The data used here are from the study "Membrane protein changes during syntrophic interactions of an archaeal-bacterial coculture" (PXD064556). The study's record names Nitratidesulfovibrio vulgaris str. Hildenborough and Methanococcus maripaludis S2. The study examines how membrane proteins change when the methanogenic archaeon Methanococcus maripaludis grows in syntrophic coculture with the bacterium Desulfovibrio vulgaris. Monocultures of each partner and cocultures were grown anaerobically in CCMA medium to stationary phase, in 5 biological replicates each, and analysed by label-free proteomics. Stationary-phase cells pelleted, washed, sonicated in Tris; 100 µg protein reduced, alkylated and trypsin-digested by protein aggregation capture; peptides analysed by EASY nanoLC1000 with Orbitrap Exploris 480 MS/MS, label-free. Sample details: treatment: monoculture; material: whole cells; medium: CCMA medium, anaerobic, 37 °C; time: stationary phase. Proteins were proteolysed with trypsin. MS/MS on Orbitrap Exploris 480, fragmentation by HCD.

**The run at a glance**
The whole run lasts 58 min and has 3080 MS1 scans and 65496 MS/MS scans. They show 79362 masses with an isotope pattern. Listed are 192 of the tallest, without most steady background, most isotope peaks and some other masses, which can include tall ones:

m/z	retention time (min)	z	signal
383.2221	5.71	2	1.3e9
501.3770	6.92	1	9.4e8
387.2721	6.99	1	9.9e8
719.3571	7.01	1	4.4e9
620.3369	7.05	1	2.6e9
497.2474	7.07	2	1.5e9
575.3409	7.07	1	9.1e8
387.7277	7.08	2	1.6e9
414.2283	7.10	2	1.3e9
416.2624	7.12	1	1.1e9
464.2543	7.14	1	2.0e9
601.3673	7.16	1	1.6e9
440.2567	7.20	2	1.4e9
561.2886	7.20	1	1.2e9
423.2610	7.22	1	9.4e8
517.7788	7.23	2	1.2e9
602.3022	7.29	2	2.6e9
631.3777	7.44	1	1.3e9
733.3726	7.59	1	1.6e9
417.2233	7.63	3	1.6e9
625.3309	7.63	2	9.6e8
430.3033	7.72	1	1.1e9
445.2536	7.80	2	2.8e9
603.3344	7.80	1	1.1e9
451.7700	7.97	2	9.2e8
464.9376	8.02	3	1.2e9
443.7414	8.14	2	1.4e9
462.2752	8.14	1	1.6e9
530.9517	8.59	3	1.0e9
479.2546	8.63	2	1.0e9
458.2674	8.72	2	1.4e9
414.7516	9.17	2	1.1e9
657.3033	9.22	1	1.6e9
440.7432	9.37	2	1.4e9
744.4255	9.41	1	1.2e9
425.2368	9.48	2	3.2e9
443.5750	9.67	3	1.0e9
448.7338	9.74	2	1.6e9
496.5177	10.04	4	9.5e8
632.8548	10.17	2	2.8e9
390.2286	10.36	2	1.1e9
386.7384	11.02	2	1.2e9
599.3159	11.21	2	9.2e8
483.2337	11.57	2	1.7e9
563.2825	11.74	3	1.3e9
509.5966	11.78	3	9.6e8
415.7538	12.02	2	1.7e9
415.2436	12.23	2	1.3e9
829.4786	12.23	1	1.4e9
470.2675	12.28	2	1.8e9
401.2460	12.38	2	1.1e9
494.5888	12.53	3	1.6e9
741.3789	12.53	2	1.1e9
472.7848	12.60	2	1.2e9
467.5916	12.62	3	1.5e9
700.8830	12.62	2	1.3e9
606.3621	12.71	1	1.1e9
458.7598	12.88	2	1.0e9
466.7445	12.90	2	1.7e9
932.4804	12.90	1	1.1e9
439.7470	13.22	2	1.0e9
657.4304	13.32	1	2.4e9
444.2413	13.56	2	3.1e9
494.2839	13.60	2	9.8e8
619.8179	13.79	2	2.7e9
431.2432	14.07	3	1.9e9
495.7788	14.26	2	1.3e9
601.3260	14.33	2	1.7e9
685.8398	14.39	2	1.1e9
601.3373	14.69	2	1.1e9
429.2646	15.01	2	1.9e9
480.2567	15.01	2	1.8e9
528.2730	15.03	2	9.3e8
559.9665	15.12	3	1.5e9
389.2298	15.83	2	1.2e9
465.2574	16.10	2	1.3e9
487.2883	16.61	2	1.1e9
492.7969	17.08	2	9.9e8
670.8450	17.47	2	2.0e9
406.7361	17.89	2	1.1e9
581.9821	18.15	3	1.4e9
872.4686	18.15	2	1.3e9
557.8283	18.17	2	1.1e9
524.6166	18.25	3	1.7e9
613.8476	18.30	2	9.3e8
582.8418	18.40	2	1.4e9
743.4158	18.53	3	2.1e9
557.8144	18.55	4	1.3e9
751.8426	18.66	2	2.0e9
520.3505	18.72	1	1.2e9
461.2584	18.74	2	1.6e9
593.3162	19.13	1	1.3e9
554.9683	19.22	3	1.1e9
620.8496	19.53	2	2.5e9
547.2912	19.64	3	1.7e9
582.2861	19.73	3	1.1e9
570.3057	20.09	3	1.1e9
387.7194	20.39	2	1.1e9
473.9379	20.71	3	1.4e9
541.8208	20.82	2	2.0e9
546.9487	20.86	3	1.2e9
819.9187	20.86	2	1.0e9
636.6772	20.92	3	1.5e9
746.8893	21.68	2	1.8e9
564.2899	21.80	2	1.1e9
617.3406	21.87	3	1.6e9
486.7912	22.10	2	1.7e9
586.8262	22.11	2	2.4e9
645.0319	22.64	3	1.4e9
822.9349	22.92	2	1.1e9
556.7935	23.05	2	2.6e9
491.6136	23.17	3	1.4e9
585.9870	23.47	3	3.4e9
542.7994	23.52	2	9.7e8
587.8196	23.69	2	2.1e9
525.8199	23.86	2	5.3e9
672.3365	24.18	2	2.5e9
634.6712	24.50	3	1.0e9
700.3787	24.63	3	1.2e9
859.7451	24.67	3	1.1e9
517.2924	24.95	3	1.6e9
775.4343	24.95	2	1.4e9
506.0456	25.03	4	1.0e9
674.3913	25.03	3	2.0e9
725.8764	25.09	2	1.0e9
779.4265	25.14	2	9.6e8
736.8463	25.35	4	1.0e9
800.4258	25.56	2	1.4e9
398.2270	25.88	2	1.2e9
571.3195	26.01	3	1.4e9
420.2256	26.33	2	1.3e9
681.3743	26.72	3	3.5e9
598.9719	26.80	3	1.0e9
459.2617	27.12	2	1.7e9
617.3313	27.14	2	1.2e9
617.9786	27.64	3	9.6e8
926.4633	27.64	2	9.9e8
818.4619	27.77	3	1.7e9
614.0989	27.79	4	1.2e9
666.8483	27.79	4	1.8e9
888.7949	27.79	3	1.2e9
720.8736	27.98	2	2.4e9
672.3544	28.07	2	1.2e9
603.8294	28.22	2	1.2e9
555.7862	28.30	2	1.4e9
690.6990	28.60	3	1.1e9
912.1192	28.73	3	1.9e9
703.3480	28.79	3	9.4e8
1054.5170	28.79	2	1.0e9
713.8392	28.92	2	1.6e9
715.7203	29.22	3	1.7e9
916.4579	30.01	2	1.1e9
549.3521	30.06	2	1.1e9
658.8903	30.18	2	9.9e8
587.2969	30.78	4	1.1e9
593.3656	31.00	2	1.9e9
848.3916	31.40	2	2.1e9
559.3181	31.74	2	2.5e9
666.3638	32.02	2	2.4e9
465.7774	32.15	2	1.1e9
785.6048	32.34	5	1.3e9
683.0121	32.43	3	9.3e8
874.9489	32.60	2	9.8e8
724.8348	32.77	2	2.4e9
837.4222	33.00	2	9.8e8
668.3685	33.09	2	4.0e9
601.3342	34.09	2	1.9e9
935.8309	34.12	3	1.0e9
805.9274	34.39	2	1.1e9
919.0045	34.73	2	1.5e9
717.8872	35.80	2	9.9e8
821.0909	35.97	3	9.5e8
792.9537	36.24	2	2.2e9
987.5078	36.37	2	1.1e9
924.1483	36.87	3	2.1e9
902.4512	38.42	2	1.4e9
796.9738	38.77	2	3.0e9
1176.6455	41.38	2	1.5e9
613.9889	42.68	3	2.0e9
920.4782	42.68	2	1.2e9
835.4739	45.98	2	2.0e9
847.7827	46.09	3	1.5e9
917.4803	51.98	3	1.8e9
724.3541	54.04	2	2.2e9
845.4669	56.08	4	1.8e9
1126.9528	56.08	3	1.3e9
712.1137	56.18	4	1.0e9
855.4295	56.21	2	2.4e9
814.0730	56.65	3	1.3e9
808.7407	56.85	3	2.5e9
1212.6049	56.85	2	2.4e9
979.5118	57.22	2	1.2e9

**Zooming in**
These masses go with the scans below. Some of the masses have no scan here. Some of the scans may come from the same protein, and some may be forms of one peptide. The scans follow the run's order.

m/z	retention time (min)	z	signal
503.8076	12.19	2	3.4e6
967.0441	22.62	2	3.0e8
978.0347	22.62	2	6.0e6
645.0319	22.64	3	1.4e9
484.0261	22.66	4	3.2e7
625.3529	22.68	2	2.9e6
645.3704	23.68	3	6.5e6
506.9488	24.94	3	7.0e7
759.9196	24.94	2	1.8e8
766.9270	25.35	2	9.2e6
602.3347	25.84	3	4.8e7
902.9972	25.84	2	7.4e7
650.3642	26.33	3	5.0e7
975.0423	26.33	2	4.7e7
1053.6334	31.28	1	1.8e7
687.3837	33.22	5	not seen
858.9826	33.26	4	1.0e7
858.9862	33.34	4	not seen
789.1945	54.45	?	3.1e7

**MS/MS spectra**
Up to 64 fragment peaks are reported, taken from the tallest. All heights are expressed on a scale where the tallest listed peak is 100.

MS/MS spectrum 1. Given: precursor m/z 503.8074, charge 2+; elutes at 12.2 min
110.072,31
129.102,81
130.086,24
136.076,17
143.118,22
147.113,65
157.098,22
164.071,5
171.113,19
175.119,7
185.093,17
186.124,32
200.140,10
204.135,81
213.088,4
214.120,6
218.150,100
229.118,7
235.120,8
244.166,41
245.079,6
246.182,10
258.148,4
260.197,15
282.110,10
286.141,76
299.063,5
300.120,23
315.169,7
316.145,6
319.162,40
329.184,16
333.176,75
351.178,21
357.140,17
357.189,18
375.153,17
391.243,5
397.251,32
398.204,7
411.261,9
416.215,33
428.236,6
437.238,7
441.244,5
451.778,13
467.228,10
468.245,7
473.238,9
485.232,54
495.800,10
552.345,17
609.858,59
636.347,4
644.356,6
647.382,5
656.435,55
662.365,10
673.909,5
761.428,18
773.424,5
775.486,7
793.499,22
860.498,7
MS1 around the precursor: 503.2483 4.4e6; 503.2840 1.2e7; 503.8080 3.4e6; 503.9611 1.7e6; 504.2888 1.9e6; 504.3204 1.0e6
Assignments:
110.072  H immonium
129.102  y1-H2O
130.086  y1-NH3
147.113  y1
186.124  a2
214.120  b2
246.182  y2
351.178  b3
397.251  y7 2+
411.261  PTIV internal
644.356  b6-H2O
656.435  y6
662.365  b6
761.428  b7
775.486  y7-H2O
793.499  y7
860.498  b8
Assignment: NVHPTIVVK
Chance of being right: 98%

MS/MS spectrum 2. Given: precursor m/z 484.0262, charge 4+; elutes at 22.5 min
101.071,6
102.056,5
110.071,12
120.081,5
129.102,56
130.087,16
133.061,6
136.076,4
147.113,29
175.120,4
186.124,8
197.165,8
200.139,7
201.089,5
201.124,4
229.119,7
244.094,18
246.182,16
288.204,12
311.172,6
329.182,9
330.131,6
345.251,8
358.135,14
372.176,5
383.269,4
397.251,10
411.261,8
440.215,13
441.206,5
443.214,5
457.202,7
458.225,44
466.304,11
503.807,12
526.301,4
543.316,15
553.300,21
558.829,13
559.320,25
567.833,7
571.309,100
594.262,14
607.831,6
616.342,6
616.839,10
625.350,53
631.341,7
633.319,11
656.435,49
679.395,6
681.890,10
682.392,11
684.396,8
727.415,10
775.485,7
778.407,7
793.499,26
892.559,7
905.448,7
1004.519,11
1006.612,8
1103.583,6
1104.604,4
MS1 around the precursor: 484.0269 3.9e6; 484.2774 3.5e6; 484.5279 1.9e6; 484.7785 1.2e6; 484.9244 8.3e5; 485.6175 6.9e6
Relative to scan 1, this peptide measures about 926.48 Da heavier. Shared peaks include that scan's y1, y2, y6, y7 and y7 2+.
Assignments:
101.071  Q immonium
102.056  E immonium
110.071  H immonium
129.102  y1-H2O
130.087  y1-NH3
147.113  y1
200.139  b2
201.089  AE internal
201.124  LD-CO internal
229.119  LD internal
244.094  DQ internal
246.182  y2
311.172  b3-H2O
329.182  b3
330.131  AEE internal
345.251  y3
358.135  DQN internal
372.176  EEL internal
397.251  y7 2+
411.261  PTIV internal
440.215  b4-H2O
443.214  AEEL internal
457.202  DQNV internal
458.225  b4
503.807  y9 2+
543.316  a5
553.300  b5-H2O
558.829  y10-H2O 2+
559.320  y10-NH3 2+
567.833  y10 2+
571.309  b5
616.342  y11-H2O 2+
616.839  y11-NH3 2+
625.350  y11 2+
656.435  y6
681.890  y12 2+
682.392  y12 2+ 13C
684.396  b6
775.485  y7-H2O
793.499  y7
892.559  y8
1006.612  y9
Assignment: KAEELLDQNVHPTIVVK
Chance of being right: 99%

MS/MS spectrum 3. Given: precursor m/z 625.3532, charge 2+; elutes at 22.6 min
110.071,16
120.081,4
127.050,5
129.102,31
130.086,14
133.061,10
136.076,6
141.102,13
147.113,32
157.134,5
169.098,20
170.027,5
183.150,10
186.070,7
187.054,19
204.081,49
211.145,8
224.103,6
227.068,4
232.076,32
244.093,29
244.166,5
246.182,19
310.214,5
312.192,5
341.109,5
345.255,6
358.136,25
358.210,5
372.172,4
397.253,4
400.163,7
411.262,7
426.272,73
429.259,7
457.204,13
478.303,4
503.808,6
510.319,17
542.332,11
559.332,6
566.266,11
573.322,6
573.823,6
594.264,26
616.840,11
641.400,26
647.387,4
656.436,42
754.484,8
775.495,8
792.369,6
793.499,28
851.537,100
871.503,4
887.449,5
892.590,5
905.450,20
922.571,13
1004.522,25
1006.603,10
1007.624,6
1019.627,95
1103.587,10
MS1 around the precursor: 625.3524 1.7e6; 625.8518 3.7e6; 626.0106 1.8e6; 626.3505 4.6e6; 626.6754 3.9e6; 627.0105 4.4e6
Relative to scan 1, this peptide measures about 243.09 Da heavier. Recurring here: that scan's y1, y2, y6, y7 and y7 2+. Moved by the same mass: that scan's b2 to 457.204 (b4 here), b3 to 594.264 (b5 here), b6 to 905.450 (b8 here), b7 to 1004.522 (b9 here), b8 to 1103.587 (b10 here).
Assignments:
110.071  H immonium
129.102  y1-H2O
130.086  y1-NH3
147.113  y1
227.068  b2-NH3
244.093  b2
246.182  y2
312.192  PTI internal
341.109  b3-NH3
345.255  y3
358.136  b3
397.253  y7 2+
411.262  PTIV internal
457.204  b4
503.808  y9 2+
566.266  a5
594.264  b5
616.840  parent-NH3 2+
656.436  y6
775.495  y7-H2O
792.369  b7
793.499  y7
887.449  b8-H2O
905.450  b8
1004.522  b9
1006.603  y9
1103.587  b10
Assignment: DQNVHPTIVVK
Chance of being right: 99%

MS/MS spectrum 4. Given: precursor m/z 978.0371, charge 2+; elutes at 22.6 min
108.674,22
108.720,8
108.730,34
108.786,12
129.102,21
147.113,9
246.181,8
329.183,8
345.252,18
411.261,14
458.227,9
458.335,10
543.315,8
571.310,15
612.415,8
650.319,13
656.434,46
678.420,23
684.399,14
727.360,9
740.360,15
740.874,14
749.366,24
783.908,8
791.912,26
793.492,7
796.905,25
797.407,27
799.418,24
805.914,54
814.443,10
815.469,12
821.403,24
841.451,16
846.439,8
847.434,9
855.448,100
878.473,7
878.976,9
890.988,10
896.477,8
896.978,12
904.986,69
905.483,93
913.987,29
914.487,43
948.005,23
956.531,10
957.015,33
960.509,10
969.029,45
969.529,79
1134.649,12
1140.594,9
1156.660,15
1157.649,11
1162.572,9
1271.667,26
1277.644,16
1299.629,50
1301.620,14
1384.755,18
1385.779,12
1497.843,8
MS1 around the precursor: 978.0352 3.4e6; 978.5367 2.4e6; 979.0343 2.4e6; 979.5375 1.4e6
Against scan 2, the neutral mass is about 21.98 Da heavier. Recurring here: that scan's b4, b5, b6, y1, y2, y3, y6 and y7.
Assignments:
129.102  y1-H2O
147.113  y1
246.181  y2
329.183  b3
345.252  y3
411.261  PTIV internal
458.227  b4
458.335  y4
543.315  a5
571.310  b5
650.319  b11 2+
656.434  y6
684.399  b6
740.360  b13-H2O 2+
749.366  b13 2+
793.492  y7
796.905  b14-H2O 2+
797.407  b14-NH3 2+
805.914  b14 2+
821.403  b7
846.439  b15-H2O 2+
855.448  b15 2+
878.473  y15 2+
878.976  y15 2+ 13C
896.477  b16-NH3 2+
896.978  b16-NH3 2+ 13C
904.986  b16 2+
905.483  y16-NH3 2+
913.987  y16 2+
914.487  y16 2+ 13C
969.029  parent-H2O 2+
969.529  parent-NH3 2+
1162.572  b10
1271.667  y11
1299.629  b11
1384.755  y12
1497.843  y13
Assignment: KAEELLDQNVHPTIVVK with a sodium ion in place of a proton (+21.982 Da); the site is not settled
Chance of being right: 90%

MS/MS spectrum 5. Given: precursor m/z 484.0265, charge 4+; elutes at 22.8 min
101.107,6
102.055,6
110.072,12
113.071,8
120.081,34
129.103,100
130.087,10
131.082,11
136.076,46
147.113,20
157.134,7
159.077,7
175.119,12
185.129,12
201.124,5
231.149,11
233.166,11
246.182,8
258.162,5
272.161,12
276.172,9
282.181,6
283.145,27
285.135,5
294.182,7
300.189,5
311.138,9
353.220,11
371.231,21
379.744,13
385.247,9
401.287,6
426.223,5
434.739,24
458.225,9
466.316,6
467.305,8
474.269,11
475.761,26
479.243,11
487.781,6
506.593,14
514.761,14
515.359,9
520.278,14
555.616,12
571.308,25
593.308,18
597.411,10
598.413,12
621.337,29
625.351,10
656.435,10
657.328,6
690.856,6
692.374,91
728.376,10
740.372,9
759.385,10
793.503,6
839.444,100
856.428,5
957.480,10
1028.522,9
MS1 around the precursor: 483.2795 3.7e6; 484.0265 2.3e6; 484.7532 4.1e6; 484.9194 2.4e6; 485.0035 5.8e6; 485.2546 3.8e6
Same precursor as scan 2 and at about the same time. Shared peaks include scan 2's b4, b5, y1, y2, y6 and y11 2+.
Assignments:
101.107  a1
102.055  E immonium
110.072  H immonium
129.103  y1-H2O
130.087  y1-NH3
147.113  y1
246.182  y2
458.225  b4
571.308  b5
625.351  y11 2+
656.435  y6
Assignment: KAEELLDQNVHPTIVVK
Chance of being right: 90%
Apparently also in the isolation window: YFIATQAHPEFK/3 at m/z 484.58, with y2 294.182, b2 311.138, y4 520.278, y6 728.376, y7 856.428, y8 957.480, y9 1028.522

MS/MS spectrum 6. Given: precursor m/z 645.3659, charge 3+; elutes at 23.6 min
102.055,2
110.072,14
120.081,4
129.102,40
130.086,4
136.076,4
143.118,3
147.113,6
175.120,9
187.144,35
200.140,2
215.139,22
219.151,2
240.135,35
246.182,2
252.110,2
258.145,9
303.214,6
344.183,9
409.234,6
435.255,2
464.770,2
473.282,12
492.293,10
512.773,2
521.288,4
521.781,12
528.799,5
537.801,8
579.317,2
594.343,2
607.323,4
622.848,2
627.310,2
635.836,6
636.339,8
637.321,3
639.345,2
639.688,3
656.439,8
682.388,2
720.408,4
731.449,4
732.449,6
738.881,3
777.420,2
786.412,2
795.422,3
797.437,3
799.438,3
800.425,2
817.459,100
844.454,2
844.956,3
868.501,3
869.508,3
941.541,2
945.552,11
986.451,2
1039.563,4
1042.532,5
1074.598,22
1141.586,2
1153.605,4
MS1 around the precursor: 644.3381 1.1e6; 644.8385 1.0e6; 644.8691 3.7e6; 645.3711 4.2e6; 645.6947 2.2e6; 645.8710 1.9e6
Assignments:
102.055  E immonium
110.072  H immonium
129.102  y1-H2O
130.086  y1-NH3
147.113  y1
200.140  b2
246.182  y2
639.345  parent-H2O 3+
639.688  parent-NH3 3+
656.439  y6
682.388  y12 2+
738.881  b13 2+
786.412  b14-H2O 2+
795.422  b14 2+
799.438  b7
844.956  b15 2+
1042.532  b9
1141.586  b10
Assignment: KAEELLDQN[Deamidated]VHPTIVVK
Chance of being right: 40%
Alternatives: KAEELLDQ[Deamidated]NVHPTIVVK (prob. 25%)
Same sequence; the site is what is uncertain.

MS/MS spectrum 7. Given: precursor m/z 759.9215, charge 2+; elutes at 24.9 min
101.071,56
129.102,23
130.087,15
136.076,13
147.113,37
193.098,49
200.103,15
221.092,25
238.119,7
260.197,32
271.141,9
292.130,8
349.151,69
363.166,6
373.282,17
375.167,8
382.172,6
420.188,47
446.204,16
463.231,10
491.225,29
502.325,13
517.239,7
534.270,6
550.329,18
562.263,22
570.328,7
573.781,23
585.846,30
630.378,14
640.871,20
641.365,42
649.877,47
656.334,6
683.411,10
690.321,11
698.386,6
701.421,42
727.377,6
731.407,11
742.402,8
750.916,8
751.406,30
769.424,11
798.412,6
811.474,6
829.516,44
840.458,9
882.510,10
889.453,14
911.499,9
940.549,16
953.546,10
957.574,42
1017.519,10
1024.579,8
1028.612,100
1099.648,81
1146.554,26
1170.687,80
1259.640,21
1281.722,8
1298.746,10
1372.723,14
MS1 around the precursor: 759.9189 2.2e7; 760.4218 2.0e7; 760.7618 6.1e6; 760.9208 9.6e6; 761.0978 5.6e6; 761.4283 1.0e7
Assignments:
101.071  Q immonium
129.102  y1-H2O
130.087  y1-NH3
136.076  Y immonium
147.113  y1
193.098  a2
200.103  QA internal
221.092  b2
260.197  y2
271.141  QAA internal
292.130  YQ internal
349.151  b3
363.166  YQA internal
373.282  y3
420.188  b4
463.231  a5
491.225  b5
502.325  y4
534.270  a6
550.329  y10 2+
562.263  b6
573.781  b11 2+
585.846  y11 2+
630.378  y5
640.871  y12-H2O 2+
641.365  y12-NH3 2+
649.877  y12 2+
683.411  y6-H2O
690.321  b7
701.421  y6
731.407  y13 2+
750.916  parent-H2O 2+
751.406  parent-NH3 2+
829.516  y7
889.453  b9
940.549  y8-NH3
957.574  y8
1017.519  b10
1028.612  y9
1099.648  y10
1146.554  b11
1170.687  y11
1259.640  b12
1281.722  y12-NH3
1298.746  y12
1372.723  b13
Assignment: GYQAAAQKAQELLK
Chance of being right: 99%

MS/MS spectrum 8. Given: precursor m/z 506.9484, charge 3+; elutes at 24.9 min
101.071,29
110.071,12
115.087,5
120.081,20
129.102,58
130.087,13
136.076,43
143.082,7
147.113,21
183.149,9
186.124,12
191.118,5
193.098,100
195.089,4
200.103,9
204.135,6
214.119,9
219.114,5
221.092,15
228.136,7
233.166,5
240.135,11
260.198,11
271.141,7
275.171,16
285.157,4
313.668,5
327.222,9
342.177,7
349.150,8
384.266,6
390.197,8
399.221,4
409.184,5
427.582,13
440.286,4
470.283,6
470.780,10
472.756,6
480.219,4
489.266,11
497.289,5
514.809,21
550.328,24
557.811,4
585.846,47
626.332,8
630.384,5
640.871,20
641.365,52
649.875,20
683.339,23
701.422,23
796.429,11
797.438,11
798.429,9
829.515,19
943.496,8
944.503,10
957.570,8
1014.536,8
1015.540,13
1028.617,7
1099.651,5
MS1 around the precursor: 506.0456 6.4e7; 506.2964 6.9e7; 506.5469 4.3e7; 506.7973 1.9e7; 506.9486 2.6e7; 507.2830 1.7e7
The same neutral mass as scan 7, at another charge and at about the same time. The peaks in common include scan 7's y6, y7, y8, y9, y10, y10 2+, y11 2+ and y12 2+.
Assignments:
101.071  Q immonium
115.087  AA-CO internal
129.102  y1-H2O
130.087  y1-NH3
136.076  Y immonium
143.082  AA internal
147.113  y1
193.098  a2
200.103  QA internal
214.119  AAA internal
221.092  b2
260.198  y2
271.141  QAA internal
342.177  QAAA internal
349.150  b3
470.283  y8-H2O 2+
470.780  y8-NH3 2+
514.809  y9 2+
550.328  y10 2+
585.846  y11 2+
630.384  y5
640.871  y12-H2O 2+
641.365  y12-NH3 2+
649.875  y12 2+
701.422  y6
829.515  y7
957.570  y8
1028.617  y9
1099.651  y10
Assignment: GYQAAAQKAQELLK
Chance of being right: 99%

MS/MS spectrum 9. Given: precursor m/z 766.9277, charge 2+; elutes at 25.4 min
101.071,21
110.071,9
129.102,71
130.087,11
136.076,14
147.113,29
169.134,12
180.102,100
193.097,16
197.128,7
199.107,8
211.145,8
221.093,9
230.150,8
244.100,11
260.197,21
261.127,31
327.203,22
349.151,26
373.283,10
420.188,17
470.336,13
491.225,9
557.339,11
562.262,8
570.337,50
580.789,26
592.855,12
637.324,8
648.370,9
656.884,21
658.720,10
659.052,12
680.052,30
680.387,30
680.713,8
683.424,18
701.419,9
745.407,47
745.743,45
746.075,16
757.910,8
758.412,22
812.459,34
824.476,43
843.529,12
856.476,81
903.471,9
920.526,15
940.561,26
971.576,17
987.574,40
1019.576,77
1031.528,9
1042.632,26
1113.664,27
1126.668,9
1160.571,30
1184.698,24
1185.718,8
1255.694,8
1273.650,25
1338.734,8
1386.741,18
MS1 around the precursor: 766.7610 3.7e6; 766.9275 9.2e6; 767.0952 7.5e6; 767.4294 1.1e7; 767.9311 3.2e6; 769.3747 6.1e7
Compared with scan 7, the neutral mass is about 14.01 Da heavier. Recurring here: scan 7's b3, b4, b5, b6, y1, y2, y3 and y6. Moved by the same mass, divided by the ion's charge: that scan's b9 to 903.471, b10 to 1031.528, b11 to 1160.571, b11 2+ to 580.789, b12 to 1273.650.
Assignments:
101.071  Q immonium
129.102  y1-H2O
130.087  y1-NH3
136.076  Y immonium
147.113  y1
193.097  a2
221.093  b2
260.197  y2
349.151  b3
373.283  y3
420.188  b4
491.225  b5
557.339  y10 2+
562.262  b6
580.789  b11 2+
592.855  y11 2+
648.370  y12-NH3 2+
656.884  y12 2+
701.419  y6
758.412  parent-NH3 2+
843.529  y7
903.471  b9
1031.528  b10
1042.632  y9
1113.664  y10
1160.571  b11
1184.698  y11
1273.650  b12
1386.741  b13
Assignment: GYQAAAQK[Methyl]AQELLK
Chance of being right: 90%

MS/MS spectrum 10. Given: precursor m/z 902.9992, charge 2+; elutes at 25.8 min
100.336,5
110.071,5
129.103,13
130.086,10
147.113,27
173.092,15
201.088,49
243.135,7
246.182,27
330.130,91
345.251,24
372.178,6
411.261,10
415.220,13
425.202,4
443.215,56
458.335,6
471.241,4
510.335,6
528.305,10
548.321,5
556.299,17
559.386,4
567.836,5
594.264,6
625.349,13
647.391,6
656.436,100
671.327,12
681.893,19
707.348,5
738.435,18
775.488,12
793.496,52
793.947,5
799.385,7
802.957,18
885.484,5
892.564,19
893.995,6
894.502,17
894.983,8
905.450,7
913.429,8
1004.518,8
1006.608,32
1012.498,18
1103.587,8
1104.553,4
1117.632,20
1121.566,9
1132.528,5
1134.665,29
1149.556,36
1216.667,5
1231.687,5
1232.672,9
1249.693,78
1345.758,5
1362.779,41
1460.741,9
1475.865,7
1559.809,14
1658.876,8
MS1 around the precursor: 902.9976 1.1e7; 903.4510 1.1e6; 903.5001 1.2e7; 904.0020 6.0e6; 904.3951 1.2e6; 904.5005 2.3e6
Against scan 2, this peptide measures about 128.09 Da lighter. The peaks in common include that scan's y3, y6, y7, y8, y9, y10 2+, y11 2+ and y12 2+. Moved by the same mass: scan 2's b3 to 201.088 (b2 here), b4 to 330.130 (b3 here), b5 to 443.215 (b4 here), b6 to 556.299 (b5 here).
Assignments:
110.071  H immonium
129.103  y1-H2O
130.086  y1-NH3
147.113  y1
173.092  a2
201.088  b2
243.135  EL internal
246.182  y2
330.130  b3
345.251  y3
372.178  EEL internal
411.261  PTIV internal
415.220  a4
425.202  b4-H2O
443.215  b4
458.335  y4
528.305  a5
556.299  b5
559.386  y5
567.836  y10 2+
625.349  y11 2+
656.436  y6
671.327  b6
681.893  y12 2+
738.435  y13 2+
775.488  y7-H2O
793.496  y7
793.947  y14-H2O 2+
799.385  b7
802.957  y14 2+
892.564  y8
893.995  parent-H2O 2+
913.429  b8
1006.608  y9
1012.498  b9
1117.632  y10-NH3
1121.566  a10
1132.528  b10-NH3
1134.665  y10
1149.556  b10
1231.687  y11-H2O
1232.672  y11-NH3
1249.693  y11
1345.758  y12-NH3
1362.779  y12
1460.741  b13
1475.865  y13
1559.809  b14
1658.876  b15
Assignment: AEELLDQNVHPTIVVK
Chance of being right: 99%

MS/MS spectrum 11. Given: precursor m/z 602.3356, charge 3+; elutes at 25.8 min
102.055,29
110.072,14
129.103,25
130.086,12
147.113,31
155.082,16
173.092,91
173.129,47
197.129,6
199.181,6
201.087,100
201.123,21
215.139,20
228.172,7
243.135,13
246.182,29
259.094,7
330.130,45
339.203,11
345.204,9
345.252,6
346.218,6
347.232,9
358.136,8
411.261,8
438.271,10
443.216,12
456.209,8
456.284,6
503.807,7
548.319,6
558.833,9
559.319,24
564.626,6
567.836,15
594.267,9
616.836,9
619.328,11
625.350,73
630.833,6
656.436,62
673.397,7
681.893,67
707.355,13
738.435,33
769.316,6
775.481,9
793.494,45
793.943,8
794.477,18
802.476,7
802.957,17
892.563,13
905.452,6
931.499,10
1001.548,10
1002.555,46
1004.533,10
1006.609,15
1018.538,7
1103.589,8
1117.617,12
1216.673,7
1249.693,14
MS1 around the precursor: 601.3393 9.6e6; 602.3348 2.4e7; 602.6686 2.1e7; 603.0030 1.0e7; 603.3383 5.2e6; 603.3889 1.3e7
The same neutral mass as scan 10, at another charge and at about the same time. Shared peaks include scan 10's y8, y9, y10 2+, y11, y11 2+, y12 2+, y13 2+ and y14 2+.
Assignments:
102.055  E immonium
110.072  H immonium
129.103  y1-H2O
130.086  y1-NH3
147.113  y1
173.092  a2
173.129  y3 2+
197.129  TI-H2O internal
201.087  b2
215.139  TI internal
228.172  y2-H2O
243.135  EL internal
246.182  y2
259.094  EE internal
330.130  b3
345.252  y3
358.136  DQN internal
411.261  PTIV internal
438.271  y8-NH3 2+
443.216  b4
503.807  y9 2+
558.833  y10-H2O 2+
559.319  y10-NH3 2+
567.836  y10 2+
616.836  y11-NH3 2+
625.350  y11 2+
656.436  y6
681.893  y12 2+
738.435  y13 2+
775.481  y7-H2O
793.494  y7
802.957  y14 2+
892.563  y8
1006.609  y9
1249.693  y11
Assignment: AEELLDQNVHPTIVVK
Chance of being right: 99%

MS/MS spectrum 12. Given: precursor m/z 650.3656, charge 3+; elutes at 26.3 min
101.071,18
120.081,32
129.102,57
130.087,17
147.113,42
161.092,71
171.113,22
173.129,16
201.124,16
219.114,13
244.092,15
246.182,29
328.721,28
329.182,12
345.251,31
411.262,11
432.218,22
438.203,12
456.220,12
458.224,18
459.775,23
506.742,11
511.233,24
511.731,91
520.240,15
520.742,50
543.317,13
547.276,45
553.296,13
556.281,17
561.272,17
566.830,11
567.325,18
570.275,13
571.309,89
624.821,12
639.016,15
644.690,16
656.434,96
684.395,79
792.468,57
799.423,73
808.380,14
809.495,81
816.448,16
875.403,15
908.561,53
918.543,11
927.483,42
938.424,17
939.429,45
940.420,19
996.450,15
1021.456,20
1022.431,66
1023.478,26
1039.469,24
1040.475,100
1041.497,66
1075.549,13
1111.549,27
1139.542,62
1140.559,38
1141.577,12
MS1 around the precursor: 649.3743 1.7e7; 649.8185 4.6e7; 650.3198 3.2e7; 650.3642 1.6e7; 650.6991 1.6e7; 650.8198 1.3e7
Compared with scan 5, this peptide measures about 16.00 Da heavier. Shared peaks include that scan's b4, b5, y1, y2 and y6.
Assignments:
101.071  Q immonium
129.102  y1-H2O
130.087  y1-NH3
147.113  y1
173.129  y3 2+
244.092  DQ internal
246.182  y2
328.721  y6 2+
329.182  b3
345.251  y3
411.262  PTIV internal
458.224  b4
543.317  a5
553.296  b5-H2O
566.830  y10-H2O 2+
567.325  y10-NH3 2+
571.309  b5
644.690  parent-NH3 3+
656.434  y6
684.395  b6
792.468  y7-NH3
799.423  b7
809.495  y7
908.561  y8
927.483  b8
Assignment: KAEELLDQNVH[Oxidation]PTIVVK
Chance of being right: 90%

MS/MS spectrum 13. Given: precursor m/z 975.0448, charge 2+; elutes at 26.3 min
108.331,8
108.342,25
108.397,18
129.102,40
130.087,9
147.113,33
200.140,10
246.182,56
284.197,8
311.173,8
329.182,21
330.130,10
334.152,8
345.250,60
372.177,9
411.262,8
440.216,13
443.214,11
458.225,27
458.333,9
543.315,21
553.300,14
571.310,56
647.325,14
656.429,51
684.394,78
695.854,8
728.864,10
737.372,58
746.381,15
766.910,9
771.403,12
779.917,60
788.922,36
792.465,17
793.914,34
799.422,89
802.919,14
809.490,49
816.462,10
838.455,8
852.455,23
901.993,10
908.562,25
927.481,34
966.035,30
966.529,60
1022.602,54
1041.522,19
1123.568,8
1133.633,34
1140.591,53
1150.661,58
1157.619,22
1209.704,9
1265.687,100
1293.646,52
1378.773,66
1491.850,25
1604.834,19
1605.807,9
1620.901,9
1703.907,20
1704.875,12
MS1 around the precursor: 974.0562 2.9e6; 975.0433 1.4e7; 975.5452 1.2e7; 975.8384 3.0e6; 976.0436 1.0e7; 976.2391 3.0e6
The same neutral mass as scan 12, in a different charge state and at about the same time. Recurring here: scan 12's b6, b7, b8, y1, y2, y3, y7 and y8.
Assignments:
129.102  y1-H2O
130.087  y1-NH3
147.113  y1
200.140  b2
246.182  y2
311.173  b3-H2O
329.182  b3
330.130  AEE internal
345.250  y3
372.177  EEL internal
411.262  PTIV internal
440.216  b4-H2O
443.214  AEEL internal
458.225  b4
458.333  y4
543.315  a5
553.300  b5-H2O
571.310  b5
647.325  b11 2+
684.394  b6
695.854  b12 2+
737.372  b13-H2O 2+
746.381  b13 2+
792.465  y7-NH3
793.914  b14-H2O 2+
799.422  b7
802.919  b14 2+
809.490  y7
852.455  b15 2+
901.993  b16 2+
908.562  y8
927.481  b8
966.035  parent-H2O 2+
966.529  parent-NH3 2+
1022.602  y9
1041.522  b9
1123.568  b10-NH3
1133.633  y10-NH3
1140.591  b10
1150.661  y10
1265.687  y11
1293.646  b11
1378.773  y12
1491.850  y13
1604.834  b14
1620.901  y14
1703.907  b15
Assignment: KAEELLDQNVH[Oxidation]PTIVVK
Chance of being right: 90%

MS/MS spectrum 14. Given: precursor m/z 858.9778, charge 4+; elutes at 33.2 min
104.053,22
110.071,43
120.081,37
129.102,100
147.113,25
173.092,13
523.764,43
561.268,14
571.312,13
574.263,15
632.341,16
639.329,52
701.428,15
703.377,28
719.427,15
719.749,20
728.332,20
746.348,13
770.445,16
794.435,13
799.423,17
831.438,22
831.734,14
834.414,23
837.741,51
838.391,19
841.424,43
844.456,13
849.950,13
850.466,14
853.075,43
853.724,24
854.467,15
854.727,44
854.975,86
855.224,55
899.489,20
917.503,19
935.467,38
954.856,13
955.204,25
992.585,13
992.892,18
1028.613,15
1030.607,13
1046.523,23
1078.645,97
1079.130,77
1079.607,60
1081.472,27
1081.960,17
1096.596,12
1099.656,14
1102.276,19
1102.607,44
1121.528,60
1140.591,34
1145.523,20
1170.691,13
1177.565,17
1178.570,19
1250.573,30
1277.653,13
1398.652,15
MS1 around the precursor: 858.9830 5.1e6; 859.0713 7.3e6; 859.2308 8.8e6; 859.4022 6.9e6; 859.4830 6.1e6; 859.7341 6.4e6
Against scan 7, the neutral mass is about 1914.05 Da heavier. The peaks in common include scan 7's y1, y6, y9, y10 and y11.
Assignments:
110.071  H immonium
129.102  y1-H2O
147.113  y1
571.312  b5
639.329  b11 2+
701.428  y6
719.427  y20 3+
799.423  b7
844.456  b15 2+
854.467  parent-H2O 4+
854.727  parent-NH3 4+
854.975  parent-NH3 4+ 13C
855.224  parent-NH3 4+ 13C2
954.856  y26 3+
1028.613  y9
1078.645  y20 2+
1099.656  y10
1102.276  y30 3+
1102.607  y30 3+ 13C
1140.591  b10
1170.691  y11
1277.653  b11
Assignment: KAEELLDQNVHPTIVVKGYQAAAQKAQELLK
Chance of being right: 90%
Apparently also in the isolation window: ATLKENLEM[Oxidation]MFEGETMANNEKK/3 at m/z 858.74, with b2 173.092, y5 632.341, y6 703.377, b7 770.445, y7 834.414, b8 899.489, y8 935.467, b9 1046.523, y10 1121.528, b10 1177.565, y11 1250.573

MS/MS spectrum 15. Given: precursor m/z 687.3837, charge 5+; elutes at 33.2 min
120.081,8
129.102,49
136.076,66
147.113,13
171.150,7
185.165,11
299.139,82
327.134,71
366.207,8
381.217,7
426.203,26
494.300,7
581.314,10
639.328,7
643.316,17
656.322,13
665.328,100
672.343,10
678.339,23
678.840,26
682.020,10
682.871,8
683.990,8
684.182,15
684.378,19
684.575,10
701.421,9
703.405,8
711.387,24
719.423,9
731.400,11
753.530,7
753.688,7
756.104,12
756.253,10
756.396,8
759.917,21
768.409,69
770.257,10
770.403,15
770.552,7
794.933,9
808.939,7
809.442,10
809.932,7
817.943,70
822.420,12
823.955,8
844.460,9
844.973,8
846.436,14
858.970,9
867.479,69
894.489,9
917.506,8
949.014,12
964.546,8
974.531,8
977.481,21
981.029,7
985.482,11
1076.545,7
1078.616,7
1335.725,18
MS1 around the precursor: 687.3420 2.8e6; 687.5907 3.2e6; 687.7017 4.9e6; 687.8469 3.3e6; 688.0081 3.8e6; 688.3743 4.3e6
Same neutral mass as scan 14, at another charge and at about the same time. The peaks in common include that scan's b11 2+, b15 2+, y1, y6 and y20 3+.
Assignments:
129.102  y1-H2O
136.076  Y immonium
147.113  y1
639.328  b11 2+
678.840  b12-H2O 2+
683.990  parent-NH3 5+
701.421  y6
719.423  y20 3+
731.400  y13 2+
759.917  y14 2+
794.933  b14 2+
823.955  y15 2+
844.460  b15 2+
949.014  b17-H2O 2+
1078.616  y20 2+
Assignment: KAEELLDQNVHPTIVVKGYQAAAQKAQELLK
Chance of being right: 90%

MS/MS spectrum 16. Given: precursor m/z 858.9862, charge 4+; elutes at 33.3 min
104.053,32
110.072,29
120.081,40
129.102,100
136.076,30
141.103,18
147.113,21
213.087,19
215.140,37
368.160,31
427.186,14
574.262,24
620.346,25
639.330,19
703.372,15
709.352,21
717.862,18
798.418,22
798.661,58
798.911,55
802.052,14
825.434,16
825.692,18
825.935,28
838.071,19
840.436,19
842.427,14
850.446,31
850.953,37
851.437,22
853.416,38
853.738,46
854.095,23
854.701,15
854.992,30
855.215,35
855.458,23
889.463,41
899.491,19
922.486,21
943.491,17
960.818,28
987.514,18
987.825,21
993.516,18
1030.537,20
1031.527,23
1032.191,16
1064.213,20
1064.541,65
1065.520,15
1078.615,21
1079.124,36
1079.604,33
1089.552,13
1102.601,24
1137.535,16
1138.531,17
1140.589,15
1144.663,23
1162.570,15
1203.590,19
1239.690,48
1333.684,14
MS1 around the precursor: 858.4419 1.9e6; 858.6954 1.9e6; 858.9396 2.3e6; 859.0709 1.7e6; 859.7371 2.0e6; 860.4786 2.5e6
The same neutral mass as scan 15, in a different charge state and at about the same time. Shared peaks include that scan's b11 2+, y1 and y20 2+.
Assignments:
110.072  H immonium
129.102  y1-H2O
136.076  Y immonium
147.113  y1
639.330  b11 2+
1078.615  y20 2+
1079.124  y20 2+ 13C
1140.589  b10
Assignment: KAEELLDQNVHPTIVVKGYQAAAQKAQELLK
Chance of being right: 60%

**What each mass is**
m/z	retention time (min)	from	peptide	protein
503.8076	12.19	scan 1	NVHPTIVVK	groL
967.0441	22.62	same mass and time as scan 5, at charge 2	KAEELLDQNVHPTIVVK	groL
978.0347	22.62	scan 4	KAEELLDQNVHPTIVVK plus a sodium ion in place of a proton (+21.982 Da), site not determined	groL
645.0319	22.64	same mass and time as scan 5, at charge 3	KAEELLDQNVHPTIVVK	groL
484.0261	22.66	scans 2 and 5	KAEELLDQNVHPTIVVK	groL
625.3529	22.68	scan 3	DQNVHPTIVVK	groL
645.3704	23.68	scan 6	KAEELLDQN[Deamidated]VHPTIVVK (only a guess)	groL, if the peptide is right
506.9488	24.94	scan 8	GYQAAAQKAQELLK	groL
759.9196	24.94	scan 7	GYQAAAQKAQELLK	groL
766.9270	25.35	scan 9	GYQAAAQK[Methyl]AQELLK	groL
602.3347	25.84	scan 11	AEELLDQNVHPTIVVK	groL
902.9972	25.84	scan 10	AEELLDQNVHPTIVVK	groL
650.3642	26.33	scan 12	KAEELLDQNVH[Oxidation]PTIVVK	groL
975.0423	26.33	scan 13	KAEELLDQNVH[Oxidation]PTIVVK	groL
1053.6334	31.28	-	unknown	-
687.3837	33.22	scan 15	KAEELLDQNVHPTIVVKGYQAAAQKAQELLK	groL
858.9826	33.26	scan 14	KAEELLDQNVHPTIVVKGYQAAAQKAQELLK	groL
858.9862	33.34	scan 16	KAEELLDQNVHPTIVVKGYQAAAQKAQELLK (uncertain)	groL, if the peptide is right
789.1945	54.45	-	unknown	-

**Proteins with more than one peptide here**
- Scans 1, 2, 3, 4, 5, 7, 8, 9, 10, 11, 12, 13, 14 and 15: 6 peptides of Thermosome subunit (groL, A0A2L1CBG1). These scans cover residues 106-136 of its 543 residues. Scans 6 and 16 may belong here too.